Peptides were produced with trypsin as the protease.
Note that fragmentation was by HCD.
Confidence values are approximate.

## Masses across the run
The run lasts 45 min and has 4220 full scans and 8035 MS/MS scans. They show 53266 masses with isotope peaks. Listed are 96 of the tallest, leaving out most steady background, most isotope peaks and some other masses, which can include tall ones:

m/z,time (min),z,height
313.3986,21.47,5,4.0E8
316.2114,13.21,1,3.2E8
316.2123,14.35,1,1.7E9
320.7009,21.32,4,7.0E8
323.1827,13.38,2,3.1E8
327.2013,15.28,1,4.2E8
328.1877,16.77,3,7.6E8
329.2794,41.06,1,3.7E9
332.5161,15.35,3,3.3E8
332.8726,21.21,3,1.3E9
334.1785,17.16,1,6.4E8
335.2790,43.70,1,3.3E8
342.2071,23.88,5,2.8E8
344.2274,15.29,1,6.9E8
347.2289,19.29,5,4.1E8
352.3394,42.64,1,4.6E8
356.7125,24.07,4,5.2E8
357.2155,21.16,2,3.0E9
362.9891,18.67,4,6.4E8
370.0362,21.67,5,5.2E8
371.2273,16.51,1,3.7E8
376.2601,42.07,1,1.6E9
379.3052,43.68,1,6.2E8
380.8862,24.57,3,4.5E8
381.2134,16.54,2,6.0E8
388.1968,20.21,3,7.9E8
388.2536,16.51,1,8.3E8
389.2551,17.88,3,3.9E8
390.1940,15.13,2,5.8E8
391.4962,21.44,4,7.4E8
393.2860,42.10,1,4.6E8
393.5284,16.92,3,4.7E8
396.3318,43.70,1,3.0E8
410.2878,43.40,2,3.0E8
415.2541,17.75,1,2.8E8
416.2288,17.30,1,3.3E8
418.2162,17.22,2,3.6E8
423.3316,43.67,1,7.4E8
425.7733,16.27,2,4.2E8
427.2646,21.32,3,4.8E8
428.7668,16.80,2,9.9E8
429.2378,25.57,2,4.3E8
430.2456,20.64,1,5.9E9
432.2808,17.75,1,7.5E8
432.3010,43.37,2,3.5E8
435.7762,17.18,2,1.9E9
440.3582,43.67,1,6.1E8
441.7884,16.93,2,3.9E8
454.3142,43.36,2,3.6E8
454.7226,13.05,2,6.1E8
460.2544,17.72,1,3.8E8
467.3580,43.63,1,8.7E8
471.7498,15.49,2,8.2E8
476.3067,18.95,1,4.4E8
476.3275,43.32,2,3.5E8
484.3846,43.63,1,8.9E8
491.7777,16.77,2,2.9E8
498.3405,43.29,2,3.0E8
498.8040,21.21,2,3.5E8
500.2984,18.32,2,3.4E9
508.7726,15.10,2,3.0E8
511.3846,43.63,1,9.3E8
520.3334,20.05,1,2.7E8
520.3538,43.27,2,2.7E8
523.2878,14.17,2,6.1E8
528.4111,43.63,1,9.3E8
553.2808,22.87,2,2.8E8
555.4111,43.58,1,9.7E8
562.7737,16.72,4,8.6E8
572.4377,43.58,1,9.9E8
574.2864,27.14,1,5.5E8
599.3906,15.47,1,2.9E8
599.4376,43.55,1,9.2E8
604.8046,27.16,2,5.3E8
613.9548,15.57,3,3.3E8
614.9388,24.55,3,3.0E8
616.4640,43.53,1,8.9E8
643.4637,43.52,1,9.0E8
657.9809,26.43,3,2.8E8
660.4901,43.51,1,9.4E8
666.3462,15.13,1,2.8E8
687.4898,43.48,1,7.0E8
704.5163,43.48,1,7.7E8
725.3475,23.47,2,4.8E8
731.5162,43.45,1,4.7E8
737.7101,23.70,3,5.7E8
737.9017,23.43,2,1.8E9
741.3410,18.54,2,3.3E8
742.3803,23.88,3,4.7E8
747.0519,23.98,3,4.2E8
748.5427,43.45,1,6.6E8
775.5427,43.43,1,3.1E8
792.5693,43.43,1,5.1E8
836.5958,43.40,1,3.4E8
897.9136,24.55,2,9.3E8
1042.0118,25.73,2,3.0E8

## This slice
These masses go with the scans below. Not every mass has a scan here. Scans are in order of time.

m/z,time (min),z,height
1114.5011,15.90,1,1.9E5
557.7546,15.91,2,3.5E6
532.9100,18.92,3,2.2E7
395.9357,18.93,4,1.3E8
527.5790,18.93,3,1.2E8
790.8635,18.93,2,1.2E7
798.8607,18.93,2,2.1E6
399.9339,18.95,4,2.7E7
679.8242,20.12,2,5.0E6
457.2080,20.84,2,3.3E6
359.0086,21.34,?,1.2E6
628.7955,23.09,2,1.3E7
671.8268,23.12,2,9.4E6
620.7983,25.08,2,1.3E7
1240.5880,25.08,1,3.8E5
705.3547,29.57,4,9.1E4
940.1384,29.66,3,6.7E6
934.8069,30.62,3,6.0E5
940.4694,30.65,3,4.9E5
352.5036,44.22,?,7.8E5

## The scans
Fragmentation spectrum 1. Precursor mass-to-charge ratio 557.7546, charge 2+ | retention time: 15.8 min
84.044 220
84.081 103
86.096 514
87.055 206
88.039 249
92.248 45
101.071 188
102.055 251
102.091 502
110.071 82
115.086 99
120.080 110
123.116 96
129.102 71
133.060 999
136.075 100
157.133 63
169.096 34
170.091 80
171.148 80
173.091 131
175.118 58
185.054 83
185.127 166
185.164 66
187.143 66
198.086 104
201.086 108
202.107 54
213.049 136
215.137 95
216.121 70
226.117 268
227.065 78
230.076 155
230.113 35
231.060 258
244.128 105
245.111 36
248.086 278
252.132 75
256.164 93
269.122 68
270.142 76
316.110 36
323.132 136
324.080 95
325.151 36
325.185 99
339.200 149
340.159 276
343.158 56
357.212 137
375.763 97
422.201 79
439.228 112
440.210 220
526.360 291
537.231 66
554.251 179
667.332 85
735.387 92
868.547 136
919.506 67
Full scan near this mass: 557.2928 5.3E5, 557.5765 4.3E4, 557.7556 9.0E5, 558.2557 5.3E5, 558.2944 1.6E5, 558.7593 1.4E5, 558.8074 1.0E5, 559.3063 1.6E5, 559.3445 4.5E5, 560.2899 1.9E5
Marked peaks: 133.060 [y(1)], 248.086 [y(2)], 340.159 [b(3)], 439.228 [b(4)], 554.251 [b(5)], 667.332 [b(6)], 230.076 [y(2)-H2O], 231.060 [y(2)-NH3], 323.132 [b(3)-NH3], 422.201 [b(4)-NH3], 537.231 [b(5)-NH3], 87.055 [a(1)], 316.110 [int AED], 325.185 [int PQV], 343.158 [int QVD], 440.210 [int PQVD], 84.044 [Imm-E-H2O], 86.096 [Imm-L/I], 88.039 [Imm-D], 101.071 [Imm-Q], 102.055 [Imm-E]
Hits:
  NPQVDIAEDN: 0.99

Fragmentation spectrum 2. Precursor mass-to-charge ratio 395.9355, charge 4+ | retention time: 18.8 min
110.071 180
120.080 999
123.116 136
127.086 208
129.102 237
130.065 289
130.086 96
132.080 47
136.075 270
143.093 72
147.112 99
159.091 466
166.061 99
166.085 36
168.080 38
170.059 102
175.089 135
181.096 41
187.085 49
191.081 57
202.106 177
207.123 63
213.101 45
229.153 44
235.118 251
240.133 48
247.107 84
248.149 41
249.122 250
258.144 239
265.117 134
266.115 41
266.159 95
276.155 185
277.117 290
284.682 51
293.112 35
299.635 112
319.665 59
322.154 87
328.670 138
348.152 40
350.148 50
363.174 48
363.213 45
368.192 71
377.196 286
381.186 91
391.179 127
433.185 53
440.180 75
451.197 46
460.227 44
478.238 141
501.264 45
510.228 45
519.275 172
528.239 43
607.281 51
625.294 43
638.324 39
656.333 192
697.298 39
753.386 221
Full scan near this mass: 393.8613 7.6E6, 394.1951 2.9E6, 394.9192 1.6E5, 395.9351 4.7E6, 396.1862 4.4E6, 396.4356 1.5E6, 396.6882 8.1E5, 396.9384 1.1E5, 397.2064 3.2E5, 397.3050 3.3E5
Marked peaks: 147.112 [y(1)], 276.155 [y(2)], 391.179 [y(3)], 519.275 [y(4)], 656.333 [y(5)], 328.670 [y(5)²⁺], 753.386 [y(6)], 377.196 [y(6)²⁺], 478.238 [y(8)²⁺], 381.186 [y(9)³⁺], 277.117 [b(2)], 440.180 [b(3)], 697.298 [b(5)], 129.102 [y(1)-H2O], 130.086 [y(1)-NH3], 258.144 [y(2)-H2O], 501.264 [y(4)-H2O], 638.324 [y(5)-H2O], 319.665 [y(5)-H2O²⁺], 368.192 [y(6)-H2O²⁺], 249.122 [a(2)], 207.123 [int PH-CO], 235.118 [int PH], 265.117 [int EY-CO], 266.159 [int HK], 293.112 [int EY], 322.154 [int YW-CO], 350.148 [int YW], 363.213 [int PHK], 510.228 [int HKDE], 607.281 [int PHKDE], 110.071 [Imm-H], 120.080 [Imm-F], 136.075 [Imm-Y], 159.091 [Imm-W]
Hits:
  FEYWAMPHKDEK: 0.99

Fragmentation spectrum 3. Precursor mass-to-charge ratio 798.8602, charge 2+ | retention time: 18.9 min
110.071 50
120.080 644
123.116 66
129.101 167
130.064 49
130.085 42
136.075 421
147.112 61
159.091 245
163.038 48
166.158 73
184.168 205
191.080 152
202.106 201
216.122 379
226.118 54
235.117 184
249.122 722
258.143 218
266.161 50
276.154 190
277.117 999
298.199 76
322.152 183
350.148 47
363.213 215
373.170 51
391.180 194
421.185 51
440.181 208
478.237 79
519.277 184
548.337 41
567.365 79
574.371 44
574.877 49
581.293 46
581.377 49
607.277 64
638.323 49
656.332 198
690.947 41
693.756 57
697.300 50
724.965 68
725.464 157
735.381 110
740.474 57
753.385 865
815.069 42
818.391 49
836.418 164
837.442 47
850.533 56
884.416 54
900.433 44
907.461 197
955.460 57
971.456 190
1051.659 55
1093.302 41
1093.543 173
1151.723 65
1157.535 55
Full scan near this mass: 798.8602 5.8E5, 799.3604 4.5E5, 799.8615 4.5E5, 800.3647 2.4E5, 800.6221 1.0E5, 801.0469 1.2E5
Relative to scan 2, the neutral mass is about 15.99 Da heavier. The peaks in common include scan 2's b(3), b(5), y(1), y(2), y(3), y(4), y(5) and y(6).
Marked peaks: 147.112 [y(1)], 276.154 [y(2)], 391.180 [y(3)], 519.277 [y(4)], 656.332 [y(5)], 753.385 [y(6)], 971.456 [y(8)], 1157.535 [y(9)], 277.117 [b(2)], 440.181 [b(3)], 697.300 [b(5)], 129.101 [y(1)-H2O], 130.085 [y(1)-NH3], 258.143 [y(2)-H2O], 373.170 [y(3)-H2O], 638.323 [y(5)-H2O], 735.381 [y(6)-H2O], 836.418 [y(7)-CH4SO], 907.461 [y(8)-CH4SO], 1093.543 [y(9)-CH4SO], 249.122 [a(2)], 235.117 [int PH], 266.161 [int HK], 322.152 [int YW-CO], 350.148 [int YW], 363.213 [int PHK], 421.185 [int YWA], 478.237 [int PHKD], 607.277 [int PHKDE], 110.071 [Imm-H], 120.080 [Imm-F], 136.075 [Imm-Y], 159.091 [Imm-W]
Hits:
  FEYWAM[Oxidation]PHKDEK: 0.99

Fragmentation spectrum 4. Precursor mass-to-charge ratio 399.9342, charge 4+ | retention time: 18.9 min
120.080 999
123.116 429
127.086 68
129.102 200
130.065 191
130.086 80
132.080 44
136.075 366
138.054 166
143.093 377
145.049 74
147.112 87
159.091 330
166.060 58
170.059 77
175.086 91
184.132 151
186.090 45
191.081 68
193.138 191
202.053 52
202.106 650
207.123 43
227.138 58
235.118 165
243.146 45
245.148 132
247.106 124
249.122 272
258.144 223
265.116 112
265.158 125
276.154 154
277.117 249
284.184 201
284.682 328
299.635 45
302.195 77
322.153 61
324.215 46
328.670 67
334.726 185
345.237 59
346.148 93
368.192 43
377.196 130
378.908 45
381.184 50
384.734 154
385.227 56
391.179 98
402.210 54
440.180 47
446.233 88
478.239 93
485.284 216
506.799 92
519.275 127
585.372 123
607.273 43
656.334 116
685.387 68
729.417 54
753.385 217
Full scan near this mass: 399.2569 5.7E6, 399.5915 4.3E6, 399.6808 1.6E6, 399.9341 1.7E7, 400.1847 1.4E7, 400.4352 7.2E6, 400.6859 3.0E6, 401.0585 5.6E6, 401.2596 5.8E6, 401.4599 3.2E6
The same neutral mass as scan 3, in a different charge state and at about the same time. Shared peaks include scan 3's b(2), b(3), y(1), y(2), y(3), y(4), y(5) and y(6).
Marked peaks: 147.112 [y(1)], 276.154 [y(2)], 391.179 [y(3)], 519.275 [y(4)], 656.334 [y(5)], 328.670 [y(5)²⁺], 753.385 [y(6)], 377.196 [y(6)²⁺], 277.117 [b(2)], 440.180 [b(3)], 129.102 [y(1)-H2O], 130.086 [y(1)-NH3], 258.144 [y(2)-H2O], 368.192 [y(6)-H2O²⁺], 249.122 [a(2)], 381.184 [int HKD], 478.239 [int PHKD], 120.080 [Imm-F], 136.075 [Imm-Y], 159.091 [Imm-W]
Hits:
  FEYWAM[Oxidation]PHKDEK: 0.98

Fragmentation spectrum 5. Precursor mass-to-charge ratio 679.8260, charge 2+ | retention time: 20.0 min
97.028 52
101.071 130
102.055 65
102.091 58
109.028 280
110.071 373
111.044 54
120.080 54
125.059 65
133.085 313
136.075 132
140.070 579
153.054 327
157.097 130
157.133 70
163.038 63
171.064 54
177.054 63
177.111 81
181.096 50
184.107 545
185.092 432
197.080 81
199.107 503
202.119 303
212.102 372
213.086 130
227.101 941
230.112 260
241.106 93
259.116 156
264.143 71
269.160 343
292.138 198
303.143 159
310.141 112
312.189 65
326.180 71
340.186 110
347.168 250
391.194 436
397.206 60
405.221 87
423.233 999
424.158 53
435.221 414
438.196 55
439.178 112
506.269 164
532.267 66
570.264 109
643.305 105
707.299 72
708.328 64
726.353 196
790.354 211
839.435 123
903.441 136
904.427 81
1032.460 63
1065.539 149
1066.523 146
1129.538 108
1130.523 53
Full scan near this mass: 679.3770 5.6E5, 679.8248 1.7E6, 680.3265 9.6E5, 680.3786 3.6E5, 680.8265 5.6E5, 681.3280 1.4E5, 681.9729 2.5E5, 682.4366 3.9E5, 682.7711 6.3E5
Marked peaks: 269.160 [y(2)], 326.180 [y(3)], 423.233 [y(4)], 570.264 [y(5)], 790.354 [y(7)], 903.441 [y(8)], 1129.538 [y(10)], 230.112 [b(2)], 405.221 [y(4)-H2O], 506.269 [y(5)-CH4SO], 726.353 [y(7)-CH4SO], 839.435 [y(8)-CH4SO], 1065.539 [y(10)-CH4SO], 212.102 [b(2)-H2O], 213.086 [b(2)-NH3], 310.141 [b(3)-NH3], 438.196 [b(4)-H2O], 439.178 [b(4)-NH3], 101.071 [a(1)], 202.119 [a(2)], 292.138 [int PGH], 340.186 [int PEI], 397.206 [int PEIG], 707.299 [int PEIGYM[Oxidation]], 102.055 [Imm-E], 110.071 [Imm-H], 136.075 [Imm-Y]
Hits:
  QTPEIGYM[Oxidation]PGHL: 0.99

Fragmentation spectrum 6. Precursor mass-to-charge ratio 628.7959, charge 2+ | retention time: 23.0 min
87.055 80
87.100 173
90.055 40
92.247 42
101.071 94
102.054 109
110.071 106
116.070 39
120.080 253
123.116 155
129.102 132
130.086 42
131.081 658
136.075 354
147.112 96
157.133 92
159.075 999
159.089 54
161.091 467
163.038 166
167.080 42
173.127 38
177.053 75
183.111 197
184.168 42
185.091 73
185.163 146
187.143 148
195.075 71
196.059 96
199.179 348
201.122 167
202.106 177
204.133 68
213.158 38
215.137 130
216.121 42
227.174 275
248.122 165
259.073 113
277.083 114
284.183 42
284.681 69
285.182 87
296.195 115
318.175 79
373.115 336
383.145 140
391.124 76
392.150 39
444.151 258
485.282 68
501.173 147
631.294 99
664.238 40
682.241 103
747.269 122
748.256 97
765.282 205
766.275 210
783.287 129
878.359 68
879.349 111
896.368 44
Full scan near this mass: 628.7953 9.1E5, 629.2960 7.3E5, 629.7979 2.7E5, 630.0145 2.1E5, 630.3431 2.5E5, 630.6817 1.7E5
Marked peaks: 90.055 [y(1)], 161.091 [y(2)], 248.122 [y(3)], 277.083 [b(2)], 391.124 [b(3)], 682.241 [b(6)], 783.287 [b(7)], 896.368 [b(8)], 259.073 [b(2)-H2O], 373.115 [b(3)-H2O], 444.151 [b(4)-H2O], 501.173 [b(5)-H2O], 664.238 [b(6)-H2O], 765.282 [b(7)-H2O], 766.275 [b(7)-NH3], 878.359 [b(8)-H2O], 879.349 [b(8)-NH3], 102.054 [a(1)], 87.055 [Imm-N], 136.075 [Imm-Y]
Hits:
  EM[Oxidation]NAGYTLISAA: 0.99

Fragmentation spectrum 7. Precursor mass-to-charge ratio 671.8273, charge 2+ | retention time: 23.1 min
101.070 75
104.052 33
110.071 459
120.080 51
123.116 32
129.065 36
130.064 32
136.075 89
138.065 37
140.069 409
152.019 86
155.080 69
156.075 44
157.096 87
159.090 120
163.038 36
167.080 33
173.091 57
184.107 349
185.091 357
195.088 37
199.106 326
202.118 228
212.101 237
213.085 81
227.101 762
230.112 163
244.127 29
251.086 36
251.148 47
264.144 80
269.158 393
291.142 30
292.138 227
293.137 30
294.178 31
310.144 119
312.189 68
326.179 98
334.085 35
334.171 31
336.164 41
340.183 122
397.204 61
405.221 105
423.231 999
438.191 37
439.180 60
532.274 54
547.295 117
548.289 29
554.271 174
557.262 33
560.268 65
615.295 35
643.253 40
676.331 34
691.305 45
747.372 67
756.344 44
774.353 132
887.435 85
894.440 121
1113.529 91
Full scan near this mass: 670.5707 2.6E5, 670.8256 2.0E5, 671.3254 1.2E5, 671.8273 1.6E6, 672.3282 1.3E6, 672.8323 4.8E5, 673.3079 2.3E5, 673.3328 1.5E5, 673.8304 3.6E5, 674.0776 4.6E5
Compared with scan 5, this peptide measures about 16.00 Da lighter. Shared peaks include that scan's b(2), y(2), y(3) and y(4). Moved by the same mass: that scan's y(5) to 554.271, y(7) to 774.353, y(8) to 887.435, y(10) to 1113.529.
Marked peaks: 269.158 [y(2)], 326.179 [y(3)], 423.231 [y(4)], 554.271 [y(5)], 774.353 [y(7)], 887.435 [y(8)], 1113.529 [y(10)], 230.112 [b(2)], 251.148 [y(2)-H2O], 405.221 [y(4)-H2O], 212.101 [b(2)-H2O], 213.085 [b(2)-NH3], 438.191 [b(4)-H2O], 439.180 [b(4)-NH3], 101.070 [a(1)], 202.118 [a(2)], 155.080 [int PG], 195.088 [int GH], 199.106 [int TP], 227.101 [int PE], 292.138 [int PGH], 334.171 [int IGY], 340.183 [int PEI], 397.204 [int PEIG], 560.268 [int PEIGY], 691.305 [int PEIGYM], 104.052 [Imm-M], 110.071 [Imm-H], 136.075 [Imm-Y]
Hits:
  QTPEIGYMPGHL: 0.99

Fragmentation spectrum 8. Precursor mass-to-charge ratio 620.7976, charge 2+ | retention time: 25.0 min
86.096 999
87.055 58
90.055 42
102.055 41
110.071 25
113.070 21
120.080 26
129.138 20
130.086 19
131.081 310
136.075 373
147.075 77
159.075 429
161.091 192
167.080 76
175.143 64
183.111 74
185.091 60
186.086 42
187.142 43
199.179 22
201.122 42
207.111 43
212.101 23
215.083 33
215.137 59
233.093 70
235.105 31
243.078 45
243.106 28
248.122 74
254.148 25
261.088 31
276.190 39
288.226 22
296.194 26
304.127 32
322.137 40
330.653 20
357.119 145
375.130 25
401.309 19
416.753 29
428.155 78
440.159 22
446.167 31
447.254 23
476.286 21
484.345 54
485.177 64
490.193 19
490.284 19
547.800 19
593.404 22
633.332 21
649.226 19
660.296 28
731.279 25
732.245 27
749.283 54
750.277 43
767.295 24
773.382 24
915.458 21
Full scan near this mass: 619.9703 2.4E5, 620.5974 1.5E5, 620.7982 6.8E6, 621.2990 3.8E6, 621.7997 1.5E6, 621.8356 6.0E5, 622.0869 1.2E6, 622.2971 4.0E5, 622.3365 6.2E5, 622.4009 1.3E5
Against scan 6, the neutral mass is about 16.00 Da lighter. The peaks in common include scan 6's y(1), y(2) and y(3). Shifted by that mass: scan 6's b(2) to 261.088, b(3) to 375.130, b(7) to 767.295.
Marked peaks: 90.055 [y(1)], 161.091 [y(2)], 248.122 [y(3)], 261.088 [b(2)], 375.130 [b(3)], 446.167 [b(4)], 767.295 [b(7)], 243.078 [b(2)-H2O], 357.119 [b(3)-H2O], 428.155 [b(4)-H2O], 485.177 [b(5)-H2O], 649.226 [b(6)-NH3], 749.283 [b(7)-H2O], 750.277 [b(7)-NH3], 102.055 [a(1)], 233.093 [a(2)], 131.081 [int SA-CO], 159.075 [int SA], 183.111 [int IS-H2O], 186.086 [int NA], 187.142 [int TL-CO], 201.122 [int IS], 215.137 [int TL], 243.106 [int NAG], 304.127 [int GYT-H2O], 322.137 [int GYT], 86.096 [Imm-L/I], 87.055 [Imm-N], 136.075 [Imm-Y]
Hits:
  EMNAGYTLISAA: 0.99

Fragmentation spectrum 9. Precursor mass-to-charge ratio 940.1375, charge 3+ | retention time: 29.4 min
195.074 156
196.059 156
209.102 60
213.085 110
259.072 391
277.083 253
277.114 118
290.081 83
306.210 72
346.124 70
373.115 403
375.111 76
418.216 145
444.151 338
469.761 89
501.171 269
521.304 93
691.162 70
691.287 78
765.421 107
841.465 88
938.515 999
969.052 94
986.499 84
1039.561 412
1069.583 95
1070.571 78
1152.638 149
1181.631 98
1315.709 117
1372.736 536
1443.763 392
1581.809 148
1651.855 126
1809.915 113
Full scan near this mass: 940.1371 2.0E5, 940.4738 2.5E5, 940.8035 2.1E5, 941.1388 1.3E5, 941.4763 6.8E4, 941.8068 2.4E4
Against scan 6, the neutral mass is about 1561.81 Da heavier. Recurring here: scan 6's b(2). Shifted by that mass: that scan's y(1) to 1651.855 (y(15) here), y(3) to 1809.915 (y(17) here).
Marked peaks: 418.216 [y(3)], 841.465 [y(7)], 938.515 [y(8)], 469.761 [y(8)²⁺], 1039.561 [y(9)], 1152.638 [y(10)], 1315.709 [y(11)], 1372.736 [y(12)], 1443.763 [y(13)], 1651.855 [y(15)], 1809.915 [y(17)], 277.083 [b(2)], 213.085 [b(2)-CH4SO], 259.072 [b(2)-H2O], 373.115 [b(3)-H2O], 444.151 [b(4)-H2O], 501.171 [b(5)-H2O], 209.102 [int AH], 521.304 [int PPNVI]
Hits:
  EM[Oxidation]NAGYTLISAAHAGYLTPPNVIWGR: 0.90

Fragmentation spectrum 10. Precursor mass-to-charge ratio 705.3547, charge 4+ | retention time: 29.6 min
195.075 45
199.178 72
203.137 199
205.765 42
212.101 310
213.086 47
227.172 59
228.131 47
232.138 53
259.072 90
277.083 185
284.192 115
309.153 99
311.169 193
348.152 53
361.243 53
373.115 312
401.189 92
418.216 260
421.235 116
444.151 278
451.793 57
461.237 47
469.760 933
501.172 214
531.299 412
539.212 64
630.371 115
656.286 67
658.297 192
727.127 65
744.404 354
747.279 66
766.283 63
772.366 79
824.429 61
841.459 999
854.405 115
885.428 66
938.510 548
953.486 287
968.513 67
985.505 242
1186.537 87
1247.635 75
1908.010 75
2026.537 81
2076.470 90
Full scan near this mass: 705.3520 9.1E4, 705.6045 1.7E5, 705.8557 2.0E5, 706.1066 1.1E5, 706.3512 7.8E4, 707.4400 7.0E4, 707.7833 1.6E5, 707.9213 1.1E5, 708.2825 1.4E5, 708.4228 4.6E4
The same neutral mass as scan 9, at another charge and at about the same time. Shared peaks include scan 9's b(2), y(3), y(7), y(8) and y(8)²⁺.
Marked peaks: 232.138 [y(2)], 418.216 [y(3)], 531.299 [y(4)], 630.371 [y(5)], 744.404 [y(6)], 841.459 [y(7)], 421.235 [y(7)²⁺], 938.510 [y(8)], 469.760 [y(8)²⁺], 277.083 [b(2)], 401.189 [y(3)-NH3], 824.429 [y(7)-NH3], 953.486 [y(18)-NH3²⁺], 213.086 [b(2)-CH4SO], 259.072 [b(2)-H2O], 373.115 [b(3)-H2O], 444.151 [b(4)-H2O], 501.172 [b(5)-H2O], 199.178 [int LI-CO], 212.101 [int PN], 227.172 [int LI], 309.153 [int PPN], 311.169 [int PNV]
Hits:
  EM[Oxidation]NAGYTLISAAHAGYLTPPNVIWGR: 0.90

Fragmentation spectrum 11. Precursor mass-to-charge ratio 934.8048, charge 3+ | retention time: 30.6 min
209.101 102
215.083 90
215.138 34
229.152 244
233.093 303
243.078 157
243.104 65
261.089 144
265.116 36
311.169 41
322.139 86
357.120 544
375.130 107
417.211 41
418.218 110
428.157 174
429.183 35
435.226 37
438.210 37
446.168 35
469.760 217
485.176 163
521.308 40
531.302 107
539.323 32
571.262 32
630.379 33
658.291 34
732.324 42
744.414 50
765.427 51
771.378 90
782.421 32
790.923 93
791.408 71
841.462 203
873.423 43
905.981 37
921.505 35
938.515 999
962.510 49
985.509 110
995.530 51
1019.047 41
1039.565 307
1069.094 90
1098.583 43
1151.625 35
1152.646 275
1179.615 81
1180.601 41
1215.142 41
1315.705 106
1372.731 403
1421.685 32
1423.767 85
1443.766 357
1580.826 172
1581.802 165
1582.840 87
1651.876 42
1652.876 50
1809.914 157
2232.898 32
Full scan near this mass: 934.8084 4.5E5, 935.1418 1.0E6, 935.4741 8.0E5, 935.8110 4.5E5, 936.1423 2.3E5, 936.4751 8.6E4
Compared with scan 10, the neutral mass is about 16.00 Da lighter. Shared peaks include that scan's y(3), y(4), y(6), y(7), y(8) and y(8)²⁺. Shifted by that mass: scan 10's b(2) to 261.089.
Marked peaks: 418.218 [y(3)], 531.302 [y(4)], 744.414 [y(6)], 841.462 [y(7)], 938.515 [y(8)], 469.760 [y(8)²⁺], 1039.565 [y(9)], 1152.646 [y(10)], 1315.705 [y(11)], 1372.731 [y(12)], 1443.766 [y(13)], 1580.826 [y(14)], 790.923 [y(14)²⁺], 1651.876 [y(15)], 1809.914 [y(17)], 261.089 [b(2)], 375.130 [b(3)], 446.168 [b(4)], 243.078 [b(2)-H2O], 357.120 [b(3)-H2O], 428.157 [b(4)-H2O], 485.176 [b(5)-H2O], 873.423 [b(17)-H2O²⁺], 233.093 [a(2)], 209.101 [int AH], 215.138 [int TL], 265.116 [int YT], 311.169 [int PNV], 322.139 [int GYT], 429.183 [int HAGY], 521.308 [int PPNVI], 1652.876 [y(15) 13C]
Hits:
  EMNAGYTLISAAHAGYLTPPNVIWGR: 0.99

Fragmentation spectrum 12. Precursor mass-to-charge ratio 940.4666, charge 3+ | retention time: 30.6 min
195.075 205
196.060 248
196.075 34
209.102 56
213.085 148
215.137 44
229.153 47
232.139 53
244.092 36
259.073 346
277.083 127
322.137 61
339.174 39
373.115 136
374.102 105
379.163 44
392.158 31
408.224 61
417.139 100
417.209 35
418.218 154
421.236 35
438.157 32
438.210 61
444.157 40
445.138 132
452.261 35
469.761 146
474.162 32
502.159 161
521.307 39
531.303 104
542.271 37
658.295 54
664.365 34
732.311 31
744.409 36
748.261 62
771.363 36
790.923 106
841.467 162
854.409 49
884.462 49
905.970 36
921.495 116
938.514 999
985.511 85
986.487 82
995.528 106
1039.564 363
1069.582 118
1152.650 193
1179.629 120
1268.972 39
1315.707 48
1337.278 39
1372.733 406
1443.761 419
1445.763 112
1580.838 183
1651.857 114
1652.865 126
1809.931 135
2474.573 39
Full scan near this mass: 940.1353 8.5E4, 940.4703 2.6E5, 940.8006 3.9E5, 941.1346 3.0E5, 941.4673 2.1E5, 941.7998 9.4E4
Compared with scan 9, the neutral mass is about 0.99 Da heavier. Shared peaks include scan 9's y(8)²⁺, y(9), y(10), y(11), y(12), y(13), y(15) and y(17).
Marked peaks: 232.139 [y(2)], 418.218 [y(3)], 531.303 [y(4)], 744.409 [y(6)], 841.467 [y(7)], 421.236 [y(7)²⁺], 938.514 [y(8)], 469.761 [y(8)²⁺], 1039.564 [y(9)], 1152.650 [y(10)], 1315.707 [y(11)], 1372.733 [y(12)], 1443.761 [y(13)], 1580.838 [y(14)], 790.923 [y(14)²⁺], 1651.857 [y(15)], 1809.931 [y(17)], 277.083 [b(2)], 921.495 [y(8)-NH3], 213.085 [b(2)-CH4SO], 259.073 [b(2)-H2O], 374.102 [b(3)-H2O], 445.138 [b(4)-H2O], 502.159 [b(5)-H2O], 209.102 [int AH], 215.137 [int TL], 244.092 [int N[Deamidated]AG], 322.137 [int GYT], 408.224 [int PPNV], 521.307 [int PPNVI], 1652.865 [y(15) 13C]
Hits:
  EM[Oxidation]N[Deamidated]AGYTLISAAHAGYLTPPNVIWGR: 0.75
  EM[Oxidation]NAGYTLISAAHAGYLTPPNVIWGR via the M+1 peak: 0.15

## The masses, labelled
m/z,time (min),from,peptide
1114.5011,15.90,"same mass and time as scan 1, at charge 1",NPQVDIAEDN
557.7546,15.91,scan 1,NPQVDIAEDN
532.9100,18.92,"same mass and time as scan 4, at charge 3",FEYWAM[Oxidation]PHKDEK
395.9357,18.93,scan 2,FEYWAMPHKDEK
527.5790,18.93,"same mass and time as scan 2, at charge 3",FEYWAMPHKDEK
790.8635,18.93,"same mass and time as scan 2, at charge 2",FEYWAMPHKDEK
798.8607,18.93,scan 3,FEYWAM[Oxidation]PHKDEK
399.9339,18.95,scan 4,FEYWAM[Oxidation]PHKDEK
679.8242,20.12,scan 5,QTPEIGYM[Oxidation]PGHL
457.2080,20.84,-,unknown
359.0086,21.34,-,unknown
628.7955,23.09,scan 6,EM[Oxidation]NAGYTLISAA
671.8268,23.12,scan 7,QTPEIGYMPGHL
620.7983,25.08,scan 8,EMNAGYTLISAA
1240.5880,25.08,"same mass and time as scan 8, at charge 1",EMNAGYTLISAA
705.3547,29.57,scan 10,EM[Oxidation]NAGYTLISAAHAGYLTPPNVIWGR
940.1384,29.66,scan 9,EM[Oxidation]NAGYTLISAAHAGYLTPPNVIWGR
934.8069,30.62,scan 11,EMNAGYTLISAAHAGYLTPPNVIWGR
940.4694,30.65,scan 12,EM[Oxidation]N[Deamidated]AGYTLISAAHAGYLTPPNVIWGR (uncertain)
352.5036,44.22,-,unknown